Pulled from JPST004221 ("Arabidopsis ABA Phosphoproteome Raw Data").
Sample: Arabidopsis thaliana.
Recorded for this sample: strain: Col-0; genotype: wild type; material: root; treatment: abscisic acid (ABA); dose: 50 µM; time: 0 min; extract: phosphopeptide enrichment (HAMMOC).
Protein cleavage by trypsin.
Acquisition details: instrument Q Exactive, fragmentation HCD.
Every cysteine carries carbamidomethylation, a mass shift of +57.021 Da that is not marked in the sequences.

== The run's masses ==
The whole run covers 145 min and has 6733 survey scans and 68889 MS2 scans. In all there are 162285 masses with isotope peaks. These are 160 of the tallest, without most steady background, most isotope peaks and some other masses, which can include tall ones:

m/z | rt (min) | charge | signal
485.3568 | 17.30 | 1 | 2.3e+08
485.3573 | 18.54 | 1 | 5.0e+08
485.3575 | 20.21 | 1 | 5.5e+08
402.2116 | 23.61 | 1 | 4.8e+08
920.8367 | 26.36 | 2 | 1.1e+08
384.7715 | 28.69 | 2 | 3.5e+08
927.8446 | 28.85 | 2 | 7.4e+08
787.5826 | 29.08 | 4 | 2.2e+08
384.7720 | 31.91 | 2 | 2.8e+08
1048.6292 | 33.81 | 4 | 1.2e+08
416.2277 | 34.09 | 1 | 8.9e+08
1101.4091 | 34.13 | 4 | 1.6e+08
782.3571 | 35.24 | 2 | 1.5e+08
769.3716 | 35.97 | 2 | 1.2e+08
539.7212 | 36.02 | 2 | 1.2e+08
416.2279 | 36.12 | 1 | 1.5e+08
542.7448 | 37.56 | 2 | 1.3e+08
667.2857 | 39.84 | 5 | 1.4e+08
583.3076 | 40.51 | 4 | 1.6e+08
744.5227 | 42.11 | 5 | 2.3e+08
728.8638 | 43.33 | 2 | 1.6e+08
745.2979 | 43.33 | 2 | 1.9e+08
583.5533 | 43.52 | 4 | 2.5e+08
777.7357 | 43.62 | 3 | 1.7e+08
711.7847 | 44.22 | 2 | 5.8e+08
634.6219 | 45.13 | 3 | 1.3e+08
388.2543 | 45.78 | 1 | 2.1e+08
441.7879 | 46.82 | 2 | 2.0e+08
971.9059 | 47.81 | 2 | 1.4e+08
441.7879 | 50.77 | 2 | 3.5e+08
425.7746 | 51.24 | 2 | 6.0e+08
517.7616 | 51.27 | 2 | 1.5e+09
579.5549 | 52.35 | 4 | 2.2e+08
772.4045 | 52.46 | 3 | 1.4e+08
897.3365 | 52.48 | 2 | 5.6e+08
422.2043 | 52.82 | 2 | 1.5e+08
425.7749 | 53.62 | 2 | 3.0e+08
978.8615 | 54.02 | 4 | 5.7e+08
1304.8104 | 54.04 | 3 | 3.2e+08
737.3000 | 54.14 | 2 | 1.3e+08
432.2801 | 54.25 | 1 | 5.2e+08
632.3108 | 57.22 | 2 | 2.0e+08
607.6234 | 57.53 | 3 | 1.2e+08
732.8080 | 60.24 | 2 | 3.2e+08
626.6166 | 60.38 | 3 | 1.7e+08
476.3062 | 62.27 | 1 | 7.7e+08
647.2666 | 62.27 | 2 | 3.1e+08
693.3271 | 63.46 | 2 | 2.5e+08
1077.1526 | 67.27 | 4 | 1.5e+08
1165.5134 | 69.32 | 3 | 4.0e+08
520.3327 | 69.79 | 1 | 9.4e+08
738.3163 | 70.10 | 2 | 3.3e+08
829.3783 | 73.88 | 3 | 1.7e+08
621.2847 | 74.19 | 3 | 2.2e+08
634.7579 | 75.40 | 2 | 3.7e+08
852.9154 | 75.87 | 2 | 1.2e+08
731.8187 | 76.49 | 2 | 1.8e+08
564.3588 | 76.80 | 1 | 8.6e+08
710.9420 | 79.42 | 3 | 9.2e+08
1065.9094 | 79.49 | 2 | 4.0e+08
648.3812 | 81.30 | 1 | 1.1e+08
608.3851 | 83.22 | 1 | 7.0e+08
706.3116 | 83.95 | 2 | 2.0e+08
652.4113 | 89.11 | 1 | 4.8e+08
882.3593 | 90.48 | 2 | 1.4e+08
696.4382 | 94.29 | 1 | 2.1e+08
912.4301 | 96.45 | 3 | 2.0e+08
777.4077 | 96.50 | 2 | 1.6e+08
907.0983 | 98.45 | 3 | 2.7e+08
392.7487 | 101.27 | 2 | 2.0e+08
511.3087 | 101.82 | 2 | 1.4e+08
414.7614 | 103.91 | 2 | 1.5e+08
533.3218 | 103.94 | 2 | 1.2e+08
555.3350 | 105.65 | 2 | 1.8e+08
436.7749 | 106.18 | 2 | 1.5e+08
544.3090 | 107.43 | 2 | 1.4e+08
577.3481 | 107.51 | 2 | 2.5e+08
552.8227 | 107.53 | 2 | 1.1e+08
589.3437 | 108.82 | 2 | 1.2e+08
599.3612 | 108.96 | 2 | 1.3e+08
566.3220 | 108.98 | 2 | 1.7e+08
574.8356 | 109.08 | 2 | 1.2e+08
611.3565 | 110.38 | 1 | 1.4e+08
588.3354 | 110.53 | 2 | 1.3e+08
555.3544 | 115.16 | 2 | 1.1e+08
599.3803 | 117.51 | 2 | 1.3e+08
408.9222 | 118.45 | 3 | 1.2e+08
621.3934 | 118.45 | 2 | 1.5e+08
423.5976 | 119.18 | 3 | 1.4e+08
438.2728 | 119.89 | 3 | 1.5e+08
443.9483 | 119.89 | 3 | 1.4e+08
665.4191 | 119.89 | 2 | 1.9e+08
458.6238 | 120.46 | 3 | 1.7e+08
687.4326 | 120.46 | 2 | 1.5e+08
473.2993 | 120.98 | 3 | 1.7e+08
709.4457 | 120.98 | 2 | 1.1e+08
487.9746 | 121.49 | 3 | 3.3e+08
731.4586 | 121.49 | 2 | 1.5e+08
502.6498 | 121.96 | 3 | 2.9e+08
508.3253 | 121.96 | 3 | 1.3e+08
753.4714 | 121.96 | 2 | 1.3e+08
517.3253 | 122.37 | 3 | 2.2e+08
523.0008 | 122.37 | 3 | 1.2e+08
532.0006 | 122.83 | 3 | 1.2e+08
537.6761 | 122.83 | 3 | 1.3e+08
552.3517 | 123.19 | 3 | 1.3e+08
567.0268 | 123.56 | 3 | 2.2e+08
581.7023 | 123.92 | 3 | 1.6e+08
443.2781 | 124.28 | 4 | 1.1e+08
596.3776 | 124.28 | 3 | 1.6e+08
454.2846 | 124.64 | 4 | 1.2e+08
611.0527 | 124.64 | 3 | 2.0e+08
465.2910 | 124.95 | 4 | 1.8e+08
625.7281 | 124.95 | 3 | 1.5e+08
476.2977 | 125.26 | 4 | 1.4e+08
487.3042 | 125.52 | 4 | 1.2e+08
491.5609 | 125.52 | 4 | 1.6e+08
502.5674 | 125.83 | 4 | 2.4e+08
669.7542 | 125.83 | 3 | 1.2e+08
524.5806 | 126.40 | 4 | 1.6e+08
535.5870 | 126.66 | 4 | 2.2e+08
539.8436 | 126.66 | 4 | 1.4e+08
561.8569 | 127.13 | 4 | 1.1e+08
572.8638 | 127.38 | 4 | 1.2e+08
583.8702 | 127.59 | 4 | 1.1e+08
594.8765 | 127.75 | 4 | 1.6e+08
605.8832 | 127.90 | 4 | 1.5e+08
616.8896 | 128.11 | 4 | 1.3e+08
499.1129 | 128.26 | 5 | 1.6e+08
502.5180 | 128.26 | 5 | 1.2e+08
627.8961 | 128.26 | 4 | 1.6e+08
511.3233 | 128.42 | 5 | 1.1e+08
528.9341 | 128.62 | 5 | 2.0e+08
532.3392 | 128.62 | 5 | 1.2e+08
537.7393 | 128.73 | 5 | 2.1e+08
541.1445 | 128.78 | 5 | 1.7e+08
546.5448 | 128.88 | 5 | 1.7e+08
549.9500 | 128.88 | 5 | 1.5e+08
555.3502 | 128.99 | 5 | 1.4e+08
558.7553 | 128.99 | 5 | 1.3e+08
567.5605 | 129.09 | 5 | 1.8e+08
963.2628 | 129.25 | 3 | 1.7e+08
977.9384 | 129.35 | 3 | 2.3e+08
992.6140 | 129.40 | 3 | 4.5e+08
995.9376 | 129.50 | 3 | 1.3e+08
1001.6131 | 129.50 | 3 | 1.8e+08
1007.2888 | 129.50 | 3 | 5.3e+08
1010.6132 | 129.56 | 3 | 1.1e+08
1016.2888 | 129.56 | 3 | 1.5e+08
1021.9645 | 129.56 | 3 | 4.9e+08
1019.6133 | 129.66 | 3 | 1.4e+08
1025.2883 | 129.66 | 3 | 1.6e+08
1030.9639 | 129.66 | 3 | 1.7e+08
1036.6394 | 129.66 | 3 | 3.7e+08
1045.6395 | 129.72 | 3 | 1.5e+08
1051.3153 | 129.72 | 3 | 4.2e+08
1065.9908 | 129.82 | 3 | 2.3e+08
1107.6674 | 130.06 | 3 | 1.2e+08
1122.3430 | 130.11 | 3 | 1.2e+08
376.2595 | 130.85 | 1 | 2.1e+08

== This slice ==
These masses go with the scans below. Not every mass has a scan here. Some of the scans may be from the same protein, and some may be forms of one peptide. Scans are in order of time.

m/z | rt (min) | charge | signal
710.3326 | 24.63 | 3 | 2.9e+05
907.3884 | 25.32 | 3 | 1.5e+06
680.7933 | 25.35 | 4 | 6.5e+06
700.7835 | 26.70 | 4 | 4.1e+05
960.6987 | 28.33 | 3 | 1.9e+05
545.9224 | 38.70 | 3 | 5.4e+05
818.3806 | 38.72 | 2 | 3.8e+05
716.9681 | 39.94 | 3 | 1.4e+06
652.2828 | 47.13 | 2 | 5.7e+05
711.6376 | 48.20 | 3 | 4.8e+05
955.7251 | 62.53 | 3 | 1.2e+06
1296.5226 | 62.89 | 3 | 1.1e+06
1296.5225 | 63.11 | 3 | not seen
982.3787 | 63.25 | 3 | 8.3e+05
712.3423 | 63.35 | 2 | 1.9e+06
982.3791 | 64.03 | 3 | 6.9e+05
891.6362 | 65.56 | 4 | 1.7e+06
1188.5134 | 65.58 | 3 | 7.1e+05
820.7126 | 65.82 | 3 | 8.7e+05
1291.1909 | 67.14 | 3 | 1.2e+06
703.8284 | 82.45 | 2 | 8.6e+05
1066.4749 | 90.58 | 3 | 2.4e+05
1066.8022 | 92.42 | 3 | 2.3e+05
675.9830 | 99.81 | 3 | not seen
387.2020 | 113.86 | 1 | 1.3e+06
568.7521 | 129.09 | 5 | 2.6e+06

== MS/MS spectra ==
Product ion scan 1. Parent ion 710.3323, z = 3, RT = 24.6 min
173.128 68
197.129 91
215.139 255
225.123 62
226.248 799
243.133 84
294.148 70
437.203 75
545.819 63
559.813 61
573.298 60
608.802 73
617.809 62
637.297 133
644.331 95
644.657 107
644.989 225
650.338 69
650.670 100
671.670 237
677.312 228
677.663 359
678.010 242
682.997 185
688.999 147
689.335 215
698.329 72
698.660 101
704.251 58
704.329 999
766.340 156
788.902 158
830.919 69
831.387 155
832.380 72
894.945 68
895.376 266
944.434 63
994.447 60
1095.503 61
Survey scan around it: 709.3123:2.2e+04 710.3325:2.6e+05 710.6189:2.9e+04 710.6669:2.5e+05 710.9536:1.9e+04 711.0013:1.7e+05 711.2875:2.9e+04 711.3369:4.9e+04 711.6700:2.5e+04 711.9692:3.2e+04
Best match: EIET[Phospho]PKKQTVEESQQM[Oxidation]K
Conf.: 99%
Assignments:
215.139 a2
225.123 b2-H2O
243.133 b2
294.148 y2
573.298 y5-CH4SO
608.802 b10-H2O 2+
617.809 b10 2+
637.297 y5
688.999 p-CH4SO 3+
689.335 p-CH4SO 3+ 13C
704.329 p-H2O 3+
766.340 y6
788.902 y13 2+
831.387 y7-CH4SO
894.945 y15-H3PO4 2+
895.376 y7
994.447 y8
1095.503 y9

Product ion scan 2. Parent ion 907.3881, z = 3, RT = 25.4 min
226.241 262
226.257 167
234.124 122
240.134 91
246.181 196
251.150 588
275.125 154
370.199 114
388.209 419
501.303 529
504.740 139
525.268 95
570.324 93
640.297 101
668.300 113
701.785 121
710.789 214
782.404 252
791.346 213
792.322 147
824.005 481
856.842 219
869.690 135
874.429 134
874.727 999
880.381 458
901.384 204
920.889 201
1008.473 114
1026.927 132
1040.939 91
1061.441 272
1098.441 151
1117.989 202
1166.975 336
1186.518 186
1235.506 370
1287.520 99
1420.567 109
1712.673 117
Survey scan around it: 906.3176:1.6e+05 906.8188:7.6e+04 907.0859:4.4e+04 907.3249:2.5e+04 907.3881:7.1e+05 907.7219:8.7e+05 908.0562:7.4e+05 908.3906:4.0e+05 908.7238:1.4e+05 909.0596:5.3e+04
Best match: IHHHDSSSSSESEYEKPDS[Phospho]PSAVK
Conf.: 99%
Assignments:
246.181 y2
251.150 b2
275.125 int. HH
370.199 b3-H2O
388.209 b3
501.303 y5
504.740 y9 2+
525.268 b4
570.324 y6-H3PO4
640.297 b5
668.300 y6
701.785 b13-H2O 2+
710.789 b13 2+
782.404 y8-H3PO4
792.322 b14 2+
824.005 y22 3+
856.842 b15 2+
869.690 y23 3+
874.727 p-H3PO4 3+
880.381 y8
901.384 b8
920.889 b16 2+
1008.473 y9
1026.927 b18 2+
1040.939 y19 2+
1061.441 b19-H3PO4 2+
1098.441 y20 2+
1117.989 y21-H3PO4 2+
1166.975 y21 2+
1186.518 y22-H3PO4 2+
1235.506 y22 2+
1287.520 b23 2+
1420.567 b13
1712.673 b15

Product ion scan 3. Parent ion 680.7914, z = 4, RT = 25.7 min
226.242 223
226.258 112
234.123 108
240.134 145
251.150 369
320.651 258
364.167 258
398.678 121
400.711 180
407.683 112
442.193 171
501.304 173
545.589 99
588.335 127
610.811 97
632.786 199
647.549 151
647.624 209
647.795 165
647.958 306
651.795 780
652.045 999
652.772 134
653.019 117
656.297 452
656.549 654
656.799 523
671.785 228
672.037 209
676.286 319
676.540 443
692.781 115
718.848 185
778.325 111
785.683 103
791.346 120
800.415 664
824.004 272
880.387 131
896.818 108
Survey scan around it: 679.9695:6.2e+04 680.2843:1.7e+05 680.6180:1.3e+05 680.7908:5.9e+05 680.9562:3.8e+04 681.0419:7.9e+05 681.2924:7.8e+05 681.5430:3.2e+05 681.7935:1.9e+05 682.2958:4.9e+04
Best match: IHHHDSSS[Phospho]SSESEYEKPDSPSAVK
Conf.: 30%
Other contenders: IHHHDSS[Phospho]SSSESEYEKPDSPSAVK (30%); IHHHDSSSS[Phospho]SESEYEKPDSPSAVK (10%); IHHHDS[Phospho]SSSSESEYEKPDSPSAVK (10%)
Localization is not certain.
Assignments, taking the likeliest candidate:
251.150 b2
320.651 b5 2+
364.167 b6 2+
398.678 b7-H2O 2+
400.711 y8 2+
407.683 b7 2+
442.193 b8-H3PO4 2+
501.304 y5
588.335 y6
610.811 y11 2+
656.297 p-H3PO4 4+
656.549 p-H3PO4 4+ 13C
656.799 p-H3PO4 4+ 13C2
676.286 p-H2O 4+
676.540 p-NH3 4+
718.848 y13 2+
778.325 y21 3+
800.415 y8
824.004 y22 3+
896.818 b15 2+

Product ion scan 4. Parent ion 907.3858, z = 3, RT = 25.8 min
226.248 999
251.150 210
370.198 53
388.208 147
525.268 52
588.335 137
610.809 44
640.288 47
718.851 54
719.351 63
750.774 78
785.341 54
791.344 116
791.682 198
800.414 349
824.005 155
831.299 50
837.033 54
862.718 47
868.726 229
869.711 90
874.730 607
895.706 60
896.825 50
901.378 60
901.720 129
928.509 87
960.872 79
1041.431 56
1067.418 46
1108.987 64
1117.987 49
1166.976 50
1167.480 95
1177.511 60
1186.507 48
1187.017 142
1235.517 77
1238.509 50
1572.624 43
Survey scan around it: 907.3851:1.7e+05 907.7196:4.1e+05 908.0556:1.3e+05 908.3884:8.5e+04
Best match: IHHHDSSSS[Phospho]SESEYEKPDSPSAVK
Conf.: 20%
Other contenders: IHHHDSSSSS[Phospho]ESEYEKPDSPSAVK (20%); IHHHDS[Phospho]SSSSESEYEKPDSPSAVK (15%); IHHHDSS[Phospho]SSSESEYEKPDSPSAVK (15%)
Localization is not certain.
Assignments, taking the likeliest candidate:
251.150 b2
370.198 b3-H2O
388.208 b3
525.268 b4
588.335 y6
610.809 y11 2+
640.288 b5
718.851 y13 2+
719.351 y13 2+ 13C
750.774 b13 2+
800.414 y8
824.005 y22 3+
874.730 p-H3PO4 3+
896.825 b15 2+
928.509 y9
960.872 b16 2+
1117.987 y21-H3PO4 2+
1166.976 y21 2+
1167.480 y21 2+ 13C

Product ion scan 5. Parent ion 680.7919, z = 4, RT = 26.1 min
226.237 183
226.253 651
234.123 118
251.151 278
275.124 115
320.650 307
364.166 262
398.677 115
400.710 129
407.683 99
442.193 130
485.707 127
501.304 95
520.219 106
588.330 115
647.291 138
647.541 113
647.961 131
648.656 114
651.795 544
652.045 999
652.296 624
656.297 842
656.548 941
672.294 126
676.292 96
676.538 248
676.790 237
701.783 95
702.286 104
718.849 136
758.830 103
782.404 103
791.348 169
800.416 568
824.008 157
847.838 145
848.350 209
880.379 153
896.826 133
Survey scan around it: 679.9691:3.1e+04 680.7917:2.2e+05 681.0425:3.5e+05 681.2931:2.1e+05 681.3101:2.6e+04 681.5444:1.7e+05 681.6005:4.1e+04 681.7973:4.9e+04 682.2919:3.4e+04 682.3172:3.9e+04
Best match: IHHHDSSS[Phospho]SSESEYEKPDSPSAVK
Conf.: 35%
Other contenders: IHHHDSS[Phospho]SSSESEYEKPDSPSAVK (30%); IHHHDSSSS[Phospho]SESEYEKPDSPSAVK (15%); IHHHDS[Phospho]SSSSESEYEKPDSPSAVK (10%)
Localization is not certain.
Assignments, taking the likeliest candidate:
251.151 b2
275.124 int. HH
320.650 b5 2+
364.166 b6 2+
398.677 b7-H2O 2+
400.710 y8 2+
407.683 b7 2+
442.193 b8-H3PO4 2+
485.707 b9-H3PO4 2+
501.304 y5
588.330 y6
656.297 p-H3PO4 4+
656.548 p-H3PO4 4+ 13C
676.292 p-H2O 4+
676.538 p-NH3 4+
676.790 p-NH3 4+ 13C
701.783 b13-H3PO4 2+
702.286 b13-H3PO4 2+ 13C
718.849 y13 2+
782.404 y8-H2O
800.416 y8
824.008 y22 3+
847.838 b15-H3PO4 2+
896.826 b15 2+

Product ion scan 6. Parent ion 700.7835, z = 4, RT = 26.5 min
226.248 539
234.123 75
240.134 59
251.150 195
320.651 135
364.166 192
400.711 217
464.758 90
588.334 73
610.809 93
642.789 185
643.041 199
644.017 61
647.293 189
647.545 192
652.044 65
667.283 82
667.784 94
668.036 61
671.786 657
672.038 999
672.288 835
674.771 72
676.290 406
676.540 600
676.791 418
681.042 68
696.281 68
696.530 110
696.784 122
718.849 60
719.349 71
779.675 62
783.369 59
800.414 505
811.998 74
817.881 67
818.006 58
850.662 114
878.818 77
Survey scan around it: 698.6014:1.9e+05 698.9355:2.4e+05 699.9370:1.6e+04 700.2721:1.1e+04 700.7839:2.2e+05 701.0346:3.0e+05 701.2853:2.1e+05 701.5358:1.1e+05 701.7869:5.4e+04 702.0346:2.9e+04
Best match: IHHHDSSSS[Phospho]S[Phospho]ESEYEKPDSPSAVK
Conf.: 20%
Other contenders: IHHHDSS[Phospho]SSS[Phospho]ESEYEKPDSPSAVK (15%); IHHHDSSS[Phospho]SS[Phospho]ESEYEKPDSPSAVK (15%); IHHHDSSS[Phospho]S[Phospho]SESEYEKPDSPSAVK (10%)
Localization is not certain.
Assignments, taking the likeliest candidate:
251.150 b2
320.651 b5 2+
364.166 b6 2+
400.711 y8 2+
464.758 y9 2+
588.334 y6
610.809 y11 2+
676.290 p-H3PO4 4+
676.540 p-H3PO4 4+ 13C
676.791 p-H3PO4 4+ 13C2
696.281 p-H2O 4+
696.530 p-NH3 4+
696.784 p-NH3 4+ 13C
718.849 y13 2+
719.349 y13 2+ 13C
783.369 y14 2+
800.414 y8
817.881 y15-H3PO4 2+
850.662 y22 3+

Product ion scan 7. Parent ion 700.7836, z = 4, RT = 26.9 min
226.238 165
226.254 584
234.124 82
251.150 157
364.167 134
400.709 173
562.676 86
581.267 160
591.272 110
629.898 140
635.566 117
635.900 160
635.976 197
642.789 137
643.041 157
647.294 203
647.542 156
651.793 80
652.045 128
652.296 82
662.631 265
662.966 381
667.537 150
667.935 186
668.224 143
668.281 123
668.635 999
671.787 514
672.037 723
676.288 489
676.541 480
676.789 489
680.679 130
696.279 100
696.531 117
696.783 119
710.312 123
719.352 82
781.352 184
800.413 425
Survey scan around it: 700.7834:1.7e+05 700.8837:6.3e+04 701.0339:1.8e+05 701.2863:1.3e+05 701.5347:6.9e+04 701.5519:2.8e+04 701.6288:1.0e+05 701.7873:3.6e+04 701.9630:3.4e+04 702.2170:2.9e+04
Best match: unidentified

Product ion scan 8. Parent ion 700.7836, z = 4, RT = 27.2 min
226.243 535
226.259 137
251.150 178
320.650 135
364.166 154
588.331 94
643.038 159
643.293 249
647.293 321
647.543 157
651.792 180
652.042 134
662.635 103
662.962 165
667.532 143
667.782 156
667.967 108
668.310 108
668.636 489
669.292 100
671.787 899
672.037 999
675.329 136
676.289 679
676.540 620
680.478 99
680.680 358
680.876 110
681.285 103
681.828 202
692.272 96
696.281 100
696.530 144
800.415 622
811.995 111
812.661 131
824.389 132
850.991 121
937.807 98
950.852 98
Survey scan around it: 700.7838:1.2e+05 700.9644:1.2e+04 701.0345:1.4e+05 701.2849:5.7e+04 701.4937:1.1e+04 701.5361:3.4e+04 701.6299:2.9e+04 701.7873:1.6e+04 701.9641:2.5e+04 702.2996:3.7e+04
Best match: IHHHDSSSS[Phospho]S[Phospho]ESEYEKPDSPSAVK
Conf.: 10%
Other contenders: IHHHDSSSS[Phospho]SES[Phospho]EYEKPDSPSAVK (10%); IHHHDSSSSS[Phospho]ES[Phospho]EYEKPDSPSAVK (10%); IHHHDSSS[Phospho]SSES[Phospho]EYEKPDSPSAVK (10%)
Localization is not certain.
Assignments, taking the likeliest candidate:
251.150 b2
320.650 b5 2+
364.166 b6 2+
588.331 y6
675.329 y12 2+
676.289 p-H3PO4 4+
676.540 p-H3PO4 4+ 13C
696.281 p-H2O 4+
696.530 p-NH3 4+
800.415 y8

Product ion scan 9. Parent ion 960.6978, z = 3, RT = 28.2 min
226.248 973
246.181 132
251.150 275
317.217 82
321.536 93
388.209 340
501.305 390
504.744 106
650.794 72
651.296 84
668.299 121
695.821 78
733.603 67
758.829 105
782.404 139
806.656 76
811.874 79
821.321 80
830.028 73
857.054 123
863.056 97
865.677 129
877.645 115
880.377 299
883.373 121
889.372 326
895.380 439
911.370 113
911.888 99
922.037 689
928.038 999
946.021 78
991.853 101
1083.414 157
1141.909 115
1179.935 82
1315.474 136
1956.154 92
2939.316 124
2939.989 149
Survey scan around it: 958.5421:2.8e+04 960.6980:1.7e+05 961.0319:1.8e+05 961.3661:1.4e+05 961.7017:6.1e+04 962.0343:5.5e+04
Best match: IHHHDSSS[Phospho]S[Phospho]SESEYEKPDS[Phospho]PSAVK
Conf.: 10%
Other contenders: IHHHDSSSS[Phospho]S[Phospho]ESEYEKPDS[Phospho]PSAVK (10%); IHHHDSSS[Phospho]SS[Phospho]ESEYEKPDS[Phospho]PSAVK (10%); IHHHDS[Phospho]SSS[Phospho]SESEYEKPDS[Phospho]PSAVK (10%)
Localization is not certain.
Assignments, taking the likeliest candidate:
246.181 y2
251.150 b2
317.217 y3
388.209 b3
501.305 y5
504.744 y9 2+
650.794 y11 2+
651.296 y11 2+ 13C
668.299 y6
758.829 y13 2+
782.404 y8-H3PO4
880.377 y8
883.373 b8-H3PO4
928.038 p-H3PO4 3+
991.853 b16-H2O 2+
1315.474 y22 2+

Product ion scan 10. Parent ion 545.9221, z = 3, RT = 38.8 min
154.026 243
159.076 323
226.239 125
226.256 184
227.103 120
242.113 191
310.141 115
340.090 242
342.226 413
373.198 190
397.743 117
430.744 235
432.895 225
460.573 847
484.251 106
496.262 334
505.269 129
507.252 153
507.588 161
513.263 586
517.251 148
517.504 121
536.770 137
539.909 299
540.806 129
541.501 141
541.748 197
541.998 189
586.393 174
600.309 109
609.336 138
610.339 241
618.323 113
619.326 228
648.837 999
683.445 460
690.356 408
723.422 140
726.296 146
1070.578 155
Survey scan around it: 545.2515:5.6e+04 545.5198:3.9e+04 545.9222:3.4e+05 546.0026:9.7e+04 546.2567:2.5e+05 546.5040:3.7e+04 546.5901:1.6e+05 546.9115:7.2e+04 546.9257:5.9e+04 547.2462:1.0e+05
Best match: SAT[Phospho]PEEEEPPKLTK
Conf.: 95%
Assignments:
159.076 b2
227.103 int. PE
242.113 b3-H3PO4
340.090 b3
342.226 y6 2+
397.743 y7-H2O 2+
432.895 y11 3+
513.263 p-H3PO4 3+
586.393 y5
600.309 y10 2+
648.837 y11 2+
683.445 y6
690.356 y12-H3PO4 2+
726.296 b7-H3PO4
1070.578 y9

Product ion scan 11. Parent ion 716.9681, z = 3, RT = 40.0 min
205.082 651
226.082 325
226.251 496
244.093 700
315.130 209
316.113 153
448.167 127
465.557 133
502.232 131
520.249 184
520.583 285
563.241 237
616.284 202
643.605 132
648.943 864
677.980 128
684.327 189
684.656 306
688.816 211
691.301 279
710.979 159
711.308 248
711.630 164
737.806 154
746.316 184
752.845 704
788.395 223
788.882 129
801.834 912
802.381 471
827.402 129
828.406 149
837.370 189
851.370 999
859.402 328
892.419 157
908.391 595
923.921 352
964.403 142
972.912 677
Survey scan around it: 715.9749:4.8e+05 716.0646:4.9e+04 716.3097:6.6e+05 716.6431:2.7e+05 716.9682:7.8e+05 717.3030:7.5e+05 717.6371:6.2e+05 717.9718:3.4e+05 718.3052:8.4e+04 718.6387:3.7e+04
Best match: KM[Oxidation]ENLRPYSGS[Phospho]DQVNEAD
Conf.: 55%
Other contenders: KM[Oxidation]ENLRPYS[Phospho]GSDQVNEAD (35%)
Localization is not certain.
Assignments, taking the likeliest candidate:
205.082 y2
226.082 int. EN-H2O
244.093 int. EN
315.130 int. NEA
316.113 y3-H2O
448.167 y4
688.816 b12-H3PO4 2+
737.806 b12 2+
752.845 b13-H3PO4 2+
801.834 b13 2+
802.381 b14-H3PO4 2+
851.370 b14 2+
859.402 b15-H3PO4 2+
908.391 b15 2+
923.921 b16-H3PO4 2+
964.403 b16-NH3 2+
972.912 b16 2+

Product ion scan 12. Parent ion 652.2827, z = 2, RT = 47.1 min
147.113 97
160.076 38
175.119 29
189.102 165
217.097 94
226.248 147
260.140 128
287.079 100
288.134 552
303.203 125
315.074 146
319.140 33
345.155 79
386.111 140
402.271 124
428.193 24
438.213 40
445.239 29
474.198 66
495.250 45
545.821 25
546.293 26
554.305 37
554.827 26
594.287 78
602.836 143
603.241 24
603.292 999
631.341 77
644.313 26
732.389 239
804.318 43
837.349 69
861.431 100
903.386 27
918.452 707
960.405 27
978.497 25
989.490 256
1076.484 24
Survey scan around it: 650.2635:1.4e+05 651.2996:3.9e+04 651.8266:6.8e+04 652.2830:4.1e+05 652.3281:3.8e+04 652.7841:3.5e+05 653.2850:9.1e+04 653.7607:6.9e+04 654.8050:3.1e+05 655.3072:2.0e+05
Best match: S[Phospho]FAGETNDVGVK
Conf.: 99%
Assignments:
147.113 y1
217.097 b2-H3PO4
287.079 a2
288.134 b3-H3PO4
303.203 y3
315.074 b2
345.155 b4-H3PO4
386.111 b3
402.271 y4
474.198 b5-H3PO4
495.250 y10 2+
603.292 p-H3PO4 2+
631.341 y6
732.389 y7
804.318 b8-H3PO4
861.431 y8
903.386 b9-H3PO4
918.452 y9
960.405 b10-H3PO4
989.490 y10

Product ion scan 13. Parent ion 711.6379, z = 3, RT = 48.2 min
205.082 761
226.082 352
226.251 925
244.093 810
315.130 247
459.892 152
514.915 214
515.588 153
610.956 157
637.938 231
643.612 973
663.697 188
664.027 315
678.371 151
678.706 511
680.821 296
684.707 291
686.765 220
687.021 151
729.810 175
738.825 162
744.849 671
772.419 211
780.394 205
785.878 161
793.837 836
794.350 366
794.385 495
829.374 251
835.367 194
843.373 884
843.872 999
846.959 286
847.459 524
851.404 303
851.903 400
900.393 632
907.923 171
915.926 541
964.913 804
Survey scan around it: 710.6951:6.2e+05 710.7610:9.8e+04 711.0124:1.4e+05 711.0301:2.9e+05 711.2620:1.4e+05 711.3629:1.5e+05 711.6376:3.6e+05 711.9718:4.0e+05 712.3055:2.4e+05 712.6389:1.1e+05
Best match: KMENLRPYSGS[Phospho]DQVNEAD
Conf.: 50%
Other contenders: KMENLRPYS[Phospho]GSDQVNEAD (35%)
Localization is not certain.
Assignments, taking the likeliest candidate:
205.082 y2
226.082 int. EN-H2O
244.093 int. EN
315.130 int. NEA
680.821 b12-H3PO4 2+
729.810 b12 2+
744.849 b13-H3PO4 2+
772.419 b6
793.837 b13 2+
794.385 b14-H3PO4 2+
843.373 b14 2+
843.872 b14 2+ 13C
851.404 b15-H3PO4 2+
851.903 b15-H3PO4 2+ 13C
900.393 b15 2+
915.926 b16-H3PO4 2+
964.913 b16 2+

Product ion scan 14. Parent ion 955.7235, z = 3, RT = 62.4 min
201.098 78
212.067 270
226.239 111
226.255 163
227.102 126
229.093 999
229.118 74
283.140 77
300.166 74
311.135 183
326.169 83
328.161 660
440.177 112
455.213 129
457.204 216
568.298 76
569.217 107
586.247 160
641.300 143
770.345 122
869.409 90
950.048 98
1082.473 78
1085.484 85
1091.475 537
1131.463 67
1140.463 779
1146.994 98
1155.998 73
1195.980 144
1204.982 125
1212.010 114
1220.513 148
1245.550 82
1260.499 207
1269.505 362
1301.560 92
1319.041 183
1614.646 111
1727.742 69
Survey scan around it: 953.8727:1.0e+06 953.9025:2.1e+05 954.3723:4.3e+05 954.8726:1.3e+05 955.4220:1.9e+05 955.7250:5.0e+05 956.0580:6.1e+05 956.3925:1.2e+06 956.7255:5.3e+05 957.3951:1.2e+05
Best match: NNVEEPEVEIES[Phospho]DSETDVEGHQGDK
Conf.: 80%
Other contenders: NNVEEPEVEIESDS[Phospho]ETDVEGHQGDK (5%)
Localization is not certain.
Assignments, taking the likeliest candidate:
201.098 a2
212.067 b2-NH3
227.102 int. EP
229.093 b2
229.118 int. VE
300.166 a3
311.135 b3-NH3
326.169 int. PEV
328.161 b3
440.177 b4-NH3
455.213 int. VEEP
457.204 b4
568.298 int. PEVEI
569.217 b5-NH3
586.247 b5
641.300 y6
770.345 y7
869.409 y8
950.048 p-NH3 3+
1085.484 y10
1091.475 y20-H3PO4 2+
1131.463 y20-H2O 2+
1140.463 y20 2+
1155.998 y21-H3PO4 2+
1195.980 y21-H2O 2+
1204.982 y21 2+
1220.513 y22-H3PO4 2+
1260.499 y22-H2O 2+
1269.505 y22 2+
1301.560 y12
1319.041 y23 2+
1614.646 y15-H3PO4
1727.742 y16-H3PO4

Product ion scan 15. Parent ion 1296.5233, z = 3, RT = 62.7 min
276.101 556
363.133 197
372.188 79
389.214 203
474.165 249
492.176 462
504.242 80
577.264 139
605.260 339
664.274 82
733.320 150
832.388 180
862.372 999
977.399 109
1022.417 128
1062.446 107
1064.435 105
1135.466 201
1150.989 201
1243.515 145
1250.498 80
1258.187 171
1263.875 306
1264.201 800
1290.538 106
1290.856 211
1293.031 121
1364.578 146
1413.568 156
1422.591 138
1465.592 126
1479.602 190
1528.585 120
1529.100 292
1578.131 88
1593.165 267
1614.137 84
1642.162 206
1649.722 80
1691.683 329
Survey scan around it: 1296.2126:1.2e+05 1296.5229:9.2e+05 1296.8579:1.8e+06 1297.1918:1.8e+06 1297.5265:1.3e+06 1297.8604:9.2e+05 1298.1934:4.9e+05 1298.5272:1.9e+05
Best match: M[Oxidation]QSEIGAVDDGS[Phospho]VSDGSINTHPESQDASDPTCDQGGK
Conf.: 55%
Other contenders: M[Oxidation]QSEIGAVDDGSVS[Phospho]DGSINTHPESQDASDPTCDQGGK (40%)
Localization is not certain.
Assignments, taking the likeliest candidate:
276.101 b2
363.133 b3
372.188 y4-NH3
389.214 y4
474.165 b4-H2O
492.176 b4
504.242 y5
577.264 a5
605.260 b5
664.274 y6
733.320 b7
832.388 b8
862.372 y8
977.399 y9
1022.417 y19 2+
1062.446 b10
1064.435 y10
1135.466 y11
1150.989 y22 2+
1243.515 y24-NH3 2+
1250.498 y12
1263.875 p-H3PO4 3+
1264.201 p-H3PO4 3+ 13C
1290.856 p-NH3 3+
1293.031 y25-NH3 2+
1364.578 y27-H3PO4 2+
1413.568 y27 2+
1465.592 y14
1479.602 y29-H3PO4 2+
1528.585 y29 2+
1529.100 y29 2+ 13C
1578.131 y30 2+
1593.165 y32-H3PO4 2+
1642.162 y32 2+
1691.683 y16

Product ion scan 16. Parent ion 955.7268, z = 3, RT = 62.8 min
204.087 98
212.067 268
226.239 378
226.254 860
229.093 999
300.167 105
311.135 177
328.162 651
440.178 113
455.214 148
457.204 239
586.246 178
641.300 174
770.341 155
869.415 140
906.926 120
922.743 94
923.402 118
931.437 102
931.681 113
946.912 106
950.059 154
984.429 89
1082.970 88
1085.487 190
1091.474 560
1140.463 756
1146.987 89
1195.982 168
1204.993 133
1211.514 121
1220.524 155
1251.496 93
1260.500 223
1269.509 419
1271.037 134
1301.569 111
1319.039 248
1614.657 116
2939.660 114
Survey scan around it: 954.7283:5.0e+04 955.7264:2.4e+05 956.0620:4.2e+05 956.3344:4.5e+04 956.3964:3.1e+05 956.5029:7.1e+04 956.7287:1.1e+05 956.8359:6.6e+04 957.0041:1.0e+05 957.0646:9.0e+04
Best match: NNVEEPEVEIES[Phospho]DSETDVEGHQGDK
Conf.: 80%
Other contenders: NNVEEPEVEIESDS[Phospho]ETDVEGHQGDK (10%)
Localization is not certain.
Assignments, taking the likeliest candidate:
212.067 b2-NH3
229.093 b2
300.167 a3
311.135 b3-NH3
328.162 b3
440.178 b4-NH3
455.214 int. VEEP
457.204 b4
586.246 b5
641.300 y6
770.341 y7
869.415 y8
1085.487 y10
1091.474 y20-H3PO4 2+
1140.463 y20 2+
1195.982 y21-H2O 2+
1204.993 y21 2+
1220.524 y22-H3PO4 2+
1260.500 y22-H2O 2+
1269.509 y22 2+
1301.569 y12
1319.039 y23 2+
1614.657 y15-H3PO4

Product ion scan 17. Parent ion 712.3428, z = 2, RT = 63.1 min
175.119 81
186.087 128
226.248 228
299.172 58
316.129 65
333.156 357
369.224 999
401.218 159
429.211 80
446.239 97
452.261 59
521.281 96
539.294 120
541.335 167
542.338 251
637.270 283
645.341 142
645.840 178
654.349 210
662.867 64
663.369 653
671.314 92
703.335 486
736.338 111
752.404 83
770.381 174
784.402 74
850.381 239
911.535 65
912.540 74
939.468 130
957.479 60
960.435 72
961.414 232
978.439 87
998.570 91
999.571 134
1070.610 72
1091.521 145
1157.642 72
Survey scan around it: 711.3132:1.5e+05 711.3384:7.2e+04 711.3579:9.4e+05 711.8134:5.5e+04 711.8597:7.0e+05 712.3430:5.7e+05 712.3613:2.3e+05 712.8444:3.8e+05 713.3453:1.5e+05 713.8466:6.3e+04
Best match: QGFIQNVST[Phospho]PPR
Conf.: 90%
Other contenders: QGFIQNVS[Phospho]TPPR (5%)
Localization is not certain.
Assignments, taking the likeliest candidate:
175.119 y1
186.087 b2
316.129 b3-NH3
333.156 b3
369.224 y3
429.211 b4-NH3
446.239 b4
452.261 y4-H3PO4
539.294 y5-H3PO4
637.270 y5
671.314 b6-NH3
703.335 p-H2O 2+
736.338 y6
752.404 y7-H3PO4
770.381 b7-NH3
850.381 y7
957.479 b9-H3PO4
960.435 y8-H2O
961.414 y8-NH3
978.439 y8
1091.521 y9

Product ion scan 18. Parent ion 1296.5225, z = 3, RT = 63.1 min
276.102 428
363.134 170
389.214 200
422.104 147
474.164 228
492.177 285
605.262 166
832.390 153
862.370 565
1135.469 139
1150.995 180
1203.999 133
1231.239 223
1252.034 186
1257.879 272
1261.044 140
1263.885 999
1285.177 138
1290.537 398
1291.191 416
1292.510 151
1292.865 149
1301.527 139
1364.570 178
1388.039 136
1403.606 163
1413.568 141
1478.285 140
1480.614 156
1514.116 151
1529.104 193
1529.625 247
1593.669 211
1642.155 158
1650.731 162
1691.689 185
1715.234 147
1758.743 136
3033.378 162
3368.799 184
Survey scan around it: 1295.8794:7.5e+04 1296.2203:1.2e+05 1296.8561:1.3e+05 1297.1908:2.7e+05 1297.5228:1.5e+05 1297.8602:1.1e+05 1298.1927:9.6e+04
Best match: M[Oxidation]QSEIGAVDDGS[Phospho]VSDGSINTHPESQDASDPTCDQGGK
Conf.: 65%
Other contenders: M[Oxidation]QSEIGAVDDGSVS[Phospho]DGSINTHPESQDASDPTCDQGGK (20%)
Localization is not certain.
Assignments, taking the likeliest candidate:
276.102 b2
363.134 b3
389.214 y4
474.164 b4-H2O
492.177 b4
605.262 b5
832.390 b8
862.370 y8
1135.469 y11
1150.995 y22 2+
1252.034 y24 2+
1290.537 p-H2O 3+
1364.570 y27-H3PO4 2+
1413.568 y27 2+
1642.155 y32 2+
1691.689 y16

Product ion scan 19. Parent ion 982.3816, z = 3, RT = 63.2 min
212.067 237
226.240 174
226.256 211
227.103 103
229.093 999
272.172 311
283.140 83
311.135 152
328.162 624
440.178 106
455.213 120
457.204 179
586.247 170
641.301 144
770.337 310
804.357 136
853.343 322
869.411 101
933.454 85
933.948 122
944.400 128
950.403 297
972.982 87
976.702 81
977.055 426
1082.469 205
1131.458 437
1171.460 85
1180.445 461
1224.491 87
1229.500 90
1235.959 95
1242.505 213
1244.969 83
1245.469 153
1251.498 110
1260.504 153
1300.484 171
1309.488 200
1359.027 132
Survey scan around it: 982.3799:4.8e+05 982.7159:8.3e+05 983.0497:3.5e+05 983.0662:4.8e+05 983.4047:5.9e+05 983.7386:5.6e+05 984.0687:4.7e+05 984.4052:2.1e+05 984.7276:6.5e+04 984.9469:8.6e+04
Best match: NNVEEPEVEIES[Phospho]DS[Phospho]ETDVEGHQGDK
Conf.: 40%
Other contenders: NNVEEPEVEIES[Phospho]DSET[Phospho]DVEGHQGDK (25%); NNVEEPEVEIESDS[Phospho]ET[Phospho]DVEGHQGDK (25%)
Localization is not certain.
Assignments, taking the likeliest candidate:
212.067 b2-NH3
227.103 int. EP
229.093 b2
311.135 b3-NH3
328.162 b3
440.178 b4-NH3
455.213 int. VEEP
457.204 b4
586.247 b5
641.301 y6
770.337 y7
869.411 y8
976.702 p-NH3 3+
1131.458 y20-H3PO4 2+
1180.445 y20 2+
1235.959 y21-H2O 2+
1244.969 y21 2+
1245.469 y21 2+ 13C
1260.504 y22-H3PO4 2+
1300.484 y22-H2O 2+
1309.488 y22 2+
1359.027 y23 2+

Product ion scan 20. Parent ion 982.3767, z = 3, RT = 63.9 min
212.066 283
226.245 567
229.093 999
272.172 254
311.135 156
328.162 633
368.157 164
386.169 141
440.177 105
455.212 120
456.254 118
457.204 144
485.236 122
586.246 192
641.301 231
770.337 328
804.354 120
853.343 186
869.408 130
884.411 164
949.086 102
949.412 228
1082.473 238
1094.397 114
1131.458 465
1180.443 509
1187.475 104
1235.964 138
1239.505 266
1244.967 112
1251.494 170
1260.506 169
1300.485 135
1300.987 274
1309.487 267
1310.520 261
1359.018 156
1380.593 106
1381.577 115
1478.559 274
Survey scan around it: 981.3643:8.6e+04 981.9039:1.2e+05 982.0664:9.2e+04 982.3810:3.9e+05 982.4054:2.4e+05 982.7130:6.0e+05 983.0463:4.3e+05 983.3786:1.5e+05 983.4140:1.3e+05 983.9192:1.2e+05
Best match: NNVEEPEVEIES[Phospho]DS[Phospho]ETDVEGHQGDK
Conf.: 45%
Other contenders: NNVEEPEVEIESDS[Phospho]ET[Phospho]DVEGHQGDK (25%); NNVEEPEVEIES[Phospho]DSET[Phospho]DVEGHQGDK (20%)
Localization is not certain.
Assignments, taking the likeliest candidate:
212.066 b2-NH3
229.093 b2
311.135 b3-NH3
328.162 b3
440.177 b4-NH3
455.212 int. VEEP
457.204 b4
586.246 b5
641.301 y6
770.337 y7
869.408 y8
1131.458 y20-H3PO4 2+
1180.443 y20 2+
1235.964 y21-H2O 2+
1244.967 y21 2+
1260.506 y22-H3PO4 2+
1300.485 y22-H2O 2+
1300.987 y22-NH3 2+
1309.487 y22 2+
1359.018 y23 2+

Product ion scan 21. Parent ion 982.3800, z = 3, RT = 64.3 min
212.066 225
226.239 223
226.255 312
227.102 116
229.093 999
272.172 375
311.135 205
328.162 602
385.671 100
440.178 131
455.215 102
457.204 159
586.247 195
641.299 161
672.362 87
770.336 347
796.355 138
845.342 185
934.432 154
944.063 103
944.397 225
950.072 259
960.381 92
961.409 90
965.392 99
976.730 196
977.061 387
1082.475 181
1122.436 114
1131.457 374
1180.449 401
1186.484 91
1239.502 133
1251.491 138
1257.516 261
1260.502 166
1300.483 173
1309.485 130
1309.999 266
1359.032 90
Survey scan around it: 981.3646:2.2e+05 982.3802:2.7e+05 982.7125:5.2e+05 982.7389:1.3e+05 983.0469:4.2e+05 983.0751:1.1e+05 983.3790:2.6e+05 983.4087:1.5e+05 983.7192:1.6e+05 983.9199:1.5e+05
Best match: NNVEEPEVEIES[Phospho]DS[Phospho]ETDVEGHQGDK
Conf.: 35%
Other contenders: NNVEEPEVEIES[Phospho]DSET[Phospho]DVEGHQGDK (30%); NNVEEPEVEIESDS[Phospho]ET[Phospho]DVEGHQGDK (25%)
Localization is not certain.
Assignments, taking the likeliest candidate:
212.066 b2-NH3
227.102 int. EP
229.093 b2
311.135 b3-NH3
328.162 b3
385.671 y7 2+
440.178 b4-NH3
455.215 int. VEEP
457.204 b4
586.247 b5
641.299 y6
770.336 y7
1131.457 y20-H3PO4 2+
1180.449 y20 2+
1260.502 y22-H3PO4 2+
1300.483 y22-H2O 2+
1309.485 y22 2+
1359.032 y23 2+

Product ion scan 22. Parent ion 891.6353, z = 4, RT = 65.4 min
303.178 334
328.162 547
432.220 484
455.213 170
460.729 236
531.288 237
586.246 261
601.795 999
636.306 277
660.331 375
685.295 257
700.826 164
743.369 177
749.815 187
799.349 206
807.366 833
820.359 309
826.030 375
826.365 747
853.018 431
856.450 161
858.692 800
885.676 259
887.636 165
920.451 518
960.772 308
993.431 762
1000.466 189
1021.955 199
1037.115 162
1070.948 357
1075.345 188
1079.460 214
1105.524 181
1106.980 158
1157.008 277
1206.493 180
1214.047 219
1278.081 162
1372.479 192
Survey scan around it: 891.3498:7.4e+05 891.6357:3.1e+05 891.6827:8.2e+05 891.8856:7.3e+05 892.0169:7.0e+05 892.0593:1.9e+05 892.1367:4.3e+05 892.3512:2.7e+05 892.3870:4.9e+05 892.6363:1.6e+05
Best match: NNVEEPEVEIES[Phospho]DSETDVEGHQGDKIEAQEK
Conf.: 45%
Other contenders: NNVEEPEVEIESDS[Phospho]ETDVEGHQGDKIEAQEK (10%)
Localization is not certain.
Assignments, taking the likeliest candidate:
328.162 b3
586.246 b5
993.431 y26 3+
1000.466 y18 2+
1079.460 y28 3+
1157.008 y21-H3PO4 2+
1278.081 y23-H3PO4 2+

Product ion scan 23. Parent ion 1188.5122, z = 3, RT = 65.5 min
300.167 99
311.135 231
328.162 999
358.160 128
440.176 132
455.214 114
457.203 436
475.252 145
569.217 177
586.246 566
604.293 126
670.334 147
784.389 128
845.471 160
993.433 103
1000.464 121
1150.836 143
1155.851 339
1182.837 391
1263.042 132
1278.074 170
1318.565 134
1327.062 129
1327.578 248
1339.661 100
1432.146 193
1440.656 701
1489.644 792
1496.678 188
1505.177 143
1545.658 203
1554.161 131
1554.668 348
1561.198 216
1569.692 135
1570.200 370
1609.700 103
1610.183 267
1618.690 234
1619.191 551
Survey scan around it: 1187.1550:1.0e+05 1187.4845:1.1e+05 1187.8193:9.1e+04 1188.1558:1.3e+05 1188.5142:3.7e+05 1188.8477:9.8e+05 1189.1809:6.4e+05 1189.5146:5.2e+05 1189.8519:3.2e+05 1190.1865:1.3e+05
Best match: NNVEEPEVEIES[Phospho]DSETDVEGHQGDKIEAQEK
Conf.: 80%
Other contenders: NNVEEPEVEIESDS[Phospho]ETDVEGHQGDKIEAQEK (5%)
Localization is not certain.
Assignments, taking the likeliest candidate:
300.167 a3
311.135 b3-NH3
328.162 b3
358.160 int. VEE
440.176 b4-NH3
455.214 int. VEEP
457.203 b4
475.252 y4
569.217 b5-NH3
586.246 b5
604.293 y5
670.334 y12 2+
784.389 y14 2+
845.471 y7
1000.464 y18 2+
1155.851 p-H3PO4 3+
1182.837 p-NH3 3+
1278.074 y23-H3PO4 2+
1327.062 y23 2+
1339.661 y12
1440.656 y26-H3PO4 2+
1489.644 y26 2+
1505.177 y27-H3PO4 2+
1545.658 y27-NH3 2+
1554.161 y27 2+
1554.668 y27 2+ 13C
1569.692 y28-H3PO4 2+
1570.200 y28-H3PO4 2+ 13C
1610.183 y28-NH3 2+
1618.690 y28 2+
1619.191 y28 2+ 13C

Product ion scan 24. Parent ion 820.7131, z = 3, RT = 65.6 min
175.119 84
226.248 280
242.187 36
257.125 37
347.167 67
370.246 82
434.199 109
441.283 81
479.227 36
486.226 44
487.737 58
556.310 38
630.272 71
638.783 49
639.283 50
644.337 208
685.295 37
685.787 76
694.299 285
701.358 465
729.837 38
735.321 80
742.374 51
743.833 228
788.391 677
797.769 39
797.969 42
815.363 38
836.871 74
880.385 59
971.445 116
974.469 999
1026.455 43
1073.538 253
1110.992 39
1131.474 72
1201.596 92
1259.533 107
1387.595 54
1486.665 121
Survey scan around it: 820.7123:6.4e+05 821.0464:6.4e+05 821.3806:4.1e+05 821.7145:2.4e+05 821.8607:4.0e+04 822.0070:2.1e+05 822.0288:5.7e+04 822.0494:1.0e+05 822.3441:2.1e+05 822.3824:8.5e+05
Best match: no confident match

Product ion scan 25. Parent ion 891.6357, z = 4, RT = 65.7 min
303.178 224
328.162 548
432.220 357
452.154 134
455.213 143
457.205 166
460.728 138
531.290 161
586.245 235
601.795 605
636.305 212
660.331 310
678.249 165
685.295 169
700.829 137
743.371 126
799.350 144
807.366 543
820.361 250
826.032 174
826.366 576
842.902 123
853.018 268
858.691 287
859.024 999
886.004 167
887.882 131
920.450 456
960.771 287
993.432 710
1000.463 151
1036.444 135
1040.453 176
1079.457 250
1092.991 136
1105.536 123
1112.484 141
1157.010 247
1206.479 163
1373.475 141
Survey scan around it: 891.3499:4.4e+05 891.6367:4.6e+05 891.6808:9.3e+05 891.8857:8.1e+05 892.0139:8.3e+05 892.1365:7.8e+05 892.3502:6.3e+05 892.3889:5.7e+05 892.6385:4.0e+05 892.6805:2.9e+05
Best match: NNVEEPEVEIES[Phospho]DSETDVEGHQGDKIEAQEK
Conf.: 50%
Other contenders: NNVEEPEVEIESDS[Phospho]ETDVEGHQGDKIEAQEK (5%)
Localization is not certain.
Assignments, taking the likeliest candidate:
328.162 b3
455.213 int. VEEP
457.205 b4
586.245 b5
993.432 y26 3+
1000.463 y18 2+
1036.444 y27 3+
1040.453 b9
1079.457 y28 3+
1112.484 y29 3+
1157.010 y21-H3PO4 2+

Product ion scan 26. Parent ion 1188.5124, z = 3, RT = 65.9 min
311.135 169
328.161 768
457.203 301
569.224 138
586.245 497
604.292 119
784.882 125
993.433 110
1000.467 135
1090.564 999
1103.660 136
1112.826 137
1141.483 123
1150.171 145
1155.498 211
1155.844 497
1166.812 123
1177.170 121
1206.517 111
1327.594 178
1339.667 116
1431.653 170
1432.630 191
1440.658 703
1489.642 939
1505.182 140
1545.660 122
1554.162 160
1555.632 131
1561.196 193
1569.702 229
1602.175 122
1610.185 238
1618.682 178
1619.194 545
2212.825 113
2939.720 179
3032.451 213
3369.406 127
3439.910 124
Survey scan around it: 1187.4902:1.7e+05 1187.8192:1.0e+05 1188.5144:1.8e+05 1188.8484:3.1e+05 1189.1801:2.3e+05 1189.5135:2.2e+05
Best match: NNVEEPEVEIES[Phospho]DSETDVEGHQGDKIEAQEK
Conf.: 75%
Other contenders: NNVEEPEVEIESDS[Phospho]ETDVEGHQGDKIEAQEK (10%)
Localization is not certain.
Assignments, taking the likeliest candidate:
311.135 b3-NH3
328.161 b3
457.203 b4
569.224 b5-NH3
586.245 b5
604.292 y5
1000.467 y18 2+
1141.483 y20 2+
1155.844 p-H3PO4 3+
1327.594 y24-H3PO4 2+
1339.667 y12
1440.658 y26-H3PO4 2+
1489.642 y26 2+
1505.182 y27-H3PO4 2+
1545.660 y27-NH3 2+
1554.162 y27 2+
1569.702 y28-H3PO4 2+
1610.185 y28-NH3 2+
1618.682 y28 2+
1619.194 y28 2+ 13C

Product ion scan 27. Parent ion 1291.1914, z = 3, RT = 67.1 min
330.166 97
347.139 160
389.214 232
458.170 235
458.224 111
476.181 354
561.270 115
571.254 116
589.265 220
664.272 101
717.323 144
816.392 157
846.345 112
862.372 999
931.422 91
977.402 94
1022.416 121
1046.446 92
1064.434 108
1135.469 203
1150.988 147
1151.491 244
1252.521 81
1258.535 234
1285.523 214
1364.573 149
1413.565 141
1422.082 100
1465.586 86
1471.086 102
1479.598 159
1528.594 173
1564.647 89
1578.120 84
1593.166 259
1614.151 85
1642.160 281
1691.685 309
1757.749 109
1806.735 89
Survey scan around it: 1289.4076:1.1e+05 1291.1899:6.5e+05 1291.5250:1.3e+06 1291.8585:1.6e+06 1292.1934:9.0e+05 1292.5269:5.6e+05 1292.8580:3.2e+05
Best match: MQSEIGAVDDGS[Phospho]VSDGSINTHPESQDASDPTCDQGGK
Conf.: 55%
Other contenders: MQSEIGAVDDGSVS[Phospho]DGSINTHPESQDASDPTCDQGGK (40%)
Localization is not certain.
Assignments, taking the likeliest candidate:
330.166 int. SEI
347.139 b3
389.214 y4
458.170 b4-H2O
458.224 int. QSEI
476.181 b4
561.270 a5
571.254 b5-H2O
589.265 b5
664.272 y6
717.323 b7
816.392 b8
846.345 y16 2+
862.372 y8
931.422 b9
977.402 y9
1022.416 y19 2+
1046.446 b10
1064.434 y10
1135.469 y11
1150.988 y22 2+
1151.491 y22 2+ 13C
1258.535 p-H3PO4 3+
1285.523 p-NH3 3+
1364.573 y27-H3PO4 2+
1413.565 y27 2+
1422.082 y28-H3PO4 2+
1465.586 y14
1471.086 y28 2+
1479.598 y29-H3PO4 2+
1528.594 y29 2+
1564.647 y31-H3PO4 2+
1578.120 y30 2+
1593.166 y32-H3PO4 2+
1642.160 y32 2+
1691.685 y16
1757.749 y35-H3PO4 2+
1806.735 y35 2+

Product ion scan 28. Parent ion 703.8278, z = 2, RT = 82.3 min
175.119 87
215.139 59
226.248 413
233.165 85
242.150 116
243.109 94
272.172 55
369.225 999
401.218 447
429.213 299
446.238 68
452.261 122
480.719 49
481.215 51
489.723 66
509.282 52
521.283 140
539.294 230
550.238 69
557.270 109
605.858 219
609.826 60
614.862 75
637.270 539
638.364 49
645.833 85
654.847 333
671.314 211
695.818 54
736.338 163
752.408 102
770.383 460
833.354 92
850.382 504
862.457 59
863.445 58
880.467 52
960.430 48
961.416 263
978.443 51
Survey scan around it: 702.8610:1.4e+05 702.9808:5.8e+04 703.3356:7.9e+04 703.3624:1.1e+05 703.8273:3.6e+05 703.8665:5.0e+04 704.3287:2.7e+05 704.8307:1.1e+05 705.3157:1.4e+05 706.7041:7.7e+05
Relative to scan 17, the neutral mass is about 17.03 Da lighter. Recurring here: scan 17's y1, y3, y5, y6, y7 and y8. Moved by the same mass: scan 17's b4 to 429.213.
Best match: [Gln->pyro-Glu]-QGFIQNVST[Phospho]PPR
Conf.: 99%
Assignments:
175.119 y1
242.150 int. IQ
243.109 int. QN
272.172 y2
369.225 y3
401.218 a4
429.213 b4
446.238 int. GFIQ
452.261 y4-H3PO4
480.719 y8-H2O 2+
481.215 y8-NH3 2+
489.723 y8 2+
539.294 y5-H3PO4
550.238 y4
557.270 b5
637.270 y5
638.364 y6-H3PO4
671.314 b6
736.338 y6
752.408 y7-H3PO4
770.383 b7
833.354 y7-NH3
850.382 y7
880.467 y8-H3PO4
960.430 y8-H2O
961.416 y8-NH3
978.443 y8

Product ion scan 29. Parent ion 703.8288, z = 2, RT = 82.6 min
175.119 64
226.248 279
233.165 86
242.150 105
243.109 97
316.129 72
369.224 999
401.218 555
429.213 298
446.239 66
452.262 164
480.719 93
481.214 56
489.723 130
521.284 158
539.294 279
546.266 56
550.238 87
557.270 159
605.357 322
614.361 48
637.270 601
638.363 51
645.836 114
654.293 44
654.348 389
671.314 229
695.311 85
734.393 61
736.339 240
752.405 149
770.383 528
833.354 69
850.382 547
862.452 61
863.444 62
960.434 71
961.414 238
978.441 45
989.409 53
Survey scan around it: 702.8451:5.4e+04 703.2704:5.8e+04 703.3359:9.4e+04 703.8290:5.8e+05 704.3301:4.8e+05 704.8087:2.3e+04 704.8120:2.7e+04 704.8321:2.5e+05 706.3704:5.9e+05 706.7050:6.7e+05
The same precursor as scan 28 and at about the same time. Shared peaks include scan 28's y1, y3, y4, y5, y6, y7, y8 and y8 2+.
Best match: [Gln->pyro-Glu]-QGFIQNVST[Phospho]PPR
Conf.: 99%
Assignments:
175.119 y1
242.150 int. IQ
243.109 int. QN
316.129 b3
369.224 y3
401.218 a4
429.213 b4
446.239 int. GFIQ
452.262 y4-H3PO4
480.719 y8-H2O 2+
481.214 y8-NH3 2+
489.723 y8 2+
539.294 y5-H3PO4
546.266 y9 2+
550.238 y4
557.270 b5
637.270 y5
638.363 y6-H3PO4
654.293 b6-NH3
671.314 b6
695.311 p-NH3 2+
736.339 y6
752.405 y7-H3PO4
770.383 b7
833.354 y7-NH3
850.382 y7
960.434 y8-H2O
961.414 y8-NH3
978.441 y8

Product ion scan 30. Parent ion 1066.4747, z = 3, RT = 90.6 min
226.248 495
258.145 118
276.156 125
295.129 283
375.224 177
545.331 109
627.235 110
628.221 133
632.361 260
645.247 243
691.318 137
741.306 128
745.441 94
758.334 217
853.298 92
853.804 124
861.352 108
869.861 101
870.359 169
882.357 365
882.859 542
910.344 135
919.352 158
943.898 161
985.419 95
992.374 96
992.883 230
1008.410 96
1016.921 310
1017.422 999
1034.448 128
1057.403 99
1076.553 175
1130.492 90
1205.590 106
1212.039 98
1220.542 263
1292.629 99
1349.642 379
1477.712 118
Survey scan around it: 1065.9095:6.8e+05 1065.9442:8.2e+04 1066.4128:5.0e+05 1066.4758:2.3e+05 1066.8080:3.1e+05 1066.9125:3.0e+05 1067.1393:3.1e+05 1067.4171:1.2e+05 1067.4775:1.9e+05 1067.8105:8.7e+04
Best match: DNGSEAAISDGLSCTNQQGSESDEISGLVEK
Conf.: 90%
Assignments:
258.145 y2-H2O
276.156 y2
375.224 y3
545.331 y5
627.235 b7-H2O
628.221 b7-NH3
632.361 y6
645.247 b7
741.306 b8-NH3
745.441 y7
758.334 b8
1017.422 b11
1034.448 y19 2+
1076.553 y10
1130.492 b12
1205.590 y11
1212.039 y23-NH3 2+
1220.542 y23 2+
1292.629 y12
1349.642 y13
1477.712 y14

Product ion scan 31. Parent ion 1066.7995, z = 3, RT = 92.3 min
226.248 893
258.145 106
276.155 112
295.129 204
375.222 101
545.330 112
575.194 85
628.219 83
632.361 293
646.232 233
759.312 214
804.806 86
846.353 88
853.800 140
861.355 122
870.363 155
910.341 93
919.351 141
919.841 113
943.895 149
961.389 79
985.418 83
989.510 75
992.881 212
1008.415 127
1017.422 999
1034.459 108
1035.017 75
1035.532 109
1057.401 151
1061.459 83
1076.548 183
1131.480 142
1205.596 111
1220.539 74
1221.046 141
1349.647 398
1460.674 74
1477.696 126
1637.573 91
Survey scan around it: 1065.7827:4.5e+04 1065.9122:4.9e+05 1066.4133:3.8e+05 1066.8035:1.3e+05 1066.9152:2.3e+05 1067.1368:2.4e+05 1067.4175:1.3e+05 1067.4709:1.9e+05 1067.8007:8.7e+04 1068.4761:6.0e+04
Compared with scan 30, this peptide measures about 0.97 Da heavier. The peaks in common include scan 30's y5, y6, y10, y11, y13, y14, y19 2+ and y23 2+. Shifted by that mass: that scan's b7 to 646.232, b8 to 759.312, b12 to 1131.480.
Best match: DN[Deamidated]GSEAAISDGLSCTNQQGSESDEISGLVEK
Conf.: 90%
Assignments:
258.145 y2-H2O
276.155 y2
375.222 y3
545.330 y5
575.194 b6
628.219 b7-H2O
632.361 y6
646.232 b7
759.312 b8
846.353 b9
961.389 b10
989.510 y9
1034.459 y19 2+
1076.548 y10
1131.480 b12
1205.596 y11
1220.539 y23 2+
1221.046 y23 2+ 13C
1349.647 y13
1460.674 y14-NH3
1477.696 y14

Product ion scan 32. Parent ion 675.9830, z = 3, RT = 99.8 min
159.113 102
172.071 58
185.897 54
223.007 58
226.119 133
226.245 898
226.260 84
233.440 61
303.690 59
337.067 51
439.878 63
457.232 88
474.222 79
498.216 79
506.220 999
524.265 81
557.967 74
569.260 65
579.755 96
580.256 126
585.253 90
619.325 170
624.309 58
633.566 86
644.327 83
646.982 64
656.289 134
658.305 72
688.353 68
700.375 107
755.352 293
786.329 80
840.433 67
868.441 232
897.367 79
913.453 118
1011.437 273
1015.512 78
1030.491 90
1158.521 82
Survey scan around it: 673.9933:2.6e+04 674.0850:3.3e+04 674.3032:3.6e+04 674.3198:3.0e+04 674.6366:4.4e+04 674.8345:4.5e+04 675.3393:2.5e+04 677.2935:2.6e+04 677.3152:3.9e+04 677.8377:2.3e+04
Best match: SPEEAAAVLFPQS[Phospho]PSM[Oxidation]LR
Conf.: 90%
Assignments:
226.119 int. PQ
457.232 y8-H3PO4 2+
474.222 y8-CH4SO 2+
506.220 y8 2+
569.260 int. PEEAAA
579.755 y9 2+
580.256 y9 2+ 13C
585.253 b6
619.325 y5
656.289 b7
688.353 y6-H3PO4
755.352 b8
786.329 y6
868.441 b9
897.367 y7-NH3
913.453 y8-H3PO4
1011.437 y8
1015.512 b10

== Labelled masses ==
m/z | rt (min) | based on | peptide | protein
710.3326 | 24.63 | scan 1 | EIET[Phospho]PKKQTVEESQQM[Oxidation]K | Calponin-like domain protein (F4HWC3)
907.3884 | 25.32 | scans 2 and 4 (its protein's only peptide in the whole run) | IHHHDSSSSSESEYEKPDS[Phospho]PSAVK | RTNLB5 (rests on one peptide)
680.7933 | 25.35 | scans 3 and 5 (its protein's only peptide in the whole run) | IHHHDSSS[Phospho]SSESEYEKPDSPSAVK (site uncertain) | RTNLB5 (rests on one peptide)
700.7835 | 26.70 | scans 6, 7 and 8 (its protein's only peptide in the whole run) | IHHHDSSSS[Phospho]S[Phospho]ESEYEKPDSPSAVK (only a guess) | RTNLB5, if the peptide is right (rests on one peptide)
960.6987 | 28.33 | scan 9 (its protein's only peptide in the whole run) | IHHHDSSS[Phospho]S[Phospho]SESEYEKPDS[Phospho]PSAVK (only a guess) | RTNLB5, if the peptide is right (rests on one peptide)
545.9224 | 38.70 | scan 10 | SAT[Phospho]PEEEEPPKLTK | Calponin-like domain protein (F4HWC3)
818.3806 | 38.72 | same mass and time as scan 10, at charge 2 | SAT[Phospho]PEEEEPPKLTK | Calponin-like domain protein (F4HWC3)
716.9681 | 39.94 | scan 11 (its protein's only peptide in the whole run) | KM[Oxidation]ENLRPYSGS[Phospho]DQVNEAD (site uncertain) | RKL1 (rests on one peptide)
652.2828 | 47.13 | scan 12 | S[Phospho]FAGETNDVGVK | GTE2
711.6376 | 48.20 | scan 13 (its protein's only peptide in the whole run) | KMENLRPYSGS[Phospho]DQVNEAD (site uncertain) | RKL1 (rests on one peptide)
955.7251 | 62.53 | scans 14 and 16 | NNVEEPEVEIES[Phospho]DSETDVEGHQGDK (site uncertain) | Calponin-like domain protein (F4HWC3)
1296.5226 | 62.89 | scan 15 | M[Oxidation]QSEIGAVDDGS[Phospho]VSDGSINTHPESQDASDPTCDQGGK (site uncertain) | Calponin-like domain protein (F4HWC3)
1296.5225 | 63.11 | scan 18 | M[Oxidation]QSEIGAVDDGS[Phospho]VSDGSINTHPESQDASDPTCDQGGK (site uncertain) | Calponin-like domain protein (F4HWC3)
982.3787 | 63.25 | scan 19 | NNVEEPEVEIES[Phospho]DS[Phospho]ETDVEGHQGDK (site uncertain) | Calponin-like domain protein (F4HWC3)
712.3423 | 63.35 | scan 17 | QGFIQNVST[Phospho]PPR (site uncertain) | GTE2
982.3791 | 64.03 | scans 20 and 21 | NNVEEPEVEIES[Phospho]DS[Phospho]ETDVEGHQGDK (site uncertain) | Calponin-like domain protein (F4HWC3)
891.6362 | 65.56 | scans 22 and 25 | NNVEEPEVEIES[Phospho]DSETDVEGHQGDKIEAQEK (only a guess) | Calponin-like domain protein (F4HWC3), if the peptide is right
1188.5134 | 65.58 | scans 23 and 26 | NNVEEPEVEIES[Phospho]DSETDVEGHQGDKIEAQEK (site uncertain) | Calponin-like domain protein (F4HWC3)
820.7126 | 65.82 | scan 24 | unknown | -
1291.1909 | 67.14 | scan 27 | MQSEIGAVDDGS[Phospho]VSDGSINTHPESQDASDPTCDQGGK (site uncertain) | Calponin-like domain protein (F4HWC3)
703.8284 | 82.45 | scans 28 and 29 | [Gln->pyro-Glu]-QGFIQNVST[Phospho]PPR | GTE2
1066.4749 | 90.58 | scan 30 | DNGSEAAISDGLSCTNQQGSESDEISGLVEK | Calponin-like domain protein (F4HWC3)
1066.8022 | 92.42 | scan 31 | DN[Deamidated]GSEAAISDGLSCTNQQGSESDEISGLVEK | Calponin-like domain protein (F4HWC3)
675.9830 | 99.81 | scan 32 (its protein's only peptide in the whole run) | SPEEAAAVLFPQS[Phospho]PSM[Oxidation]LR | hypothetical protein (A0A7G2F9G4) (rests on one peptide)
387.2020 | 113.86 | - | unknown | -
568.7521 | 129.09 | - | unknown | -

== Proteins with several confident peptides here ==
- Scans 1, 10, 14, 15, 16, 18, 19, 20, 21, 23, 26, 27, 30 and 31: 6 peptides of Calponin-like domain protein (At1g20970, F4HWC3). These scans cover residues 188-218, 390-426, 454-484, 1168-1181 and 1284-1300 of its 1364 residues. Scans 22 and 25 may belong here too.
- Scans 12, 17, 28 and 29: 2 peptides of Transcription factor GTE2 (GTE2, Q9LXA7). These scans cover residues 120-131 and 472-483 of its 581 residues.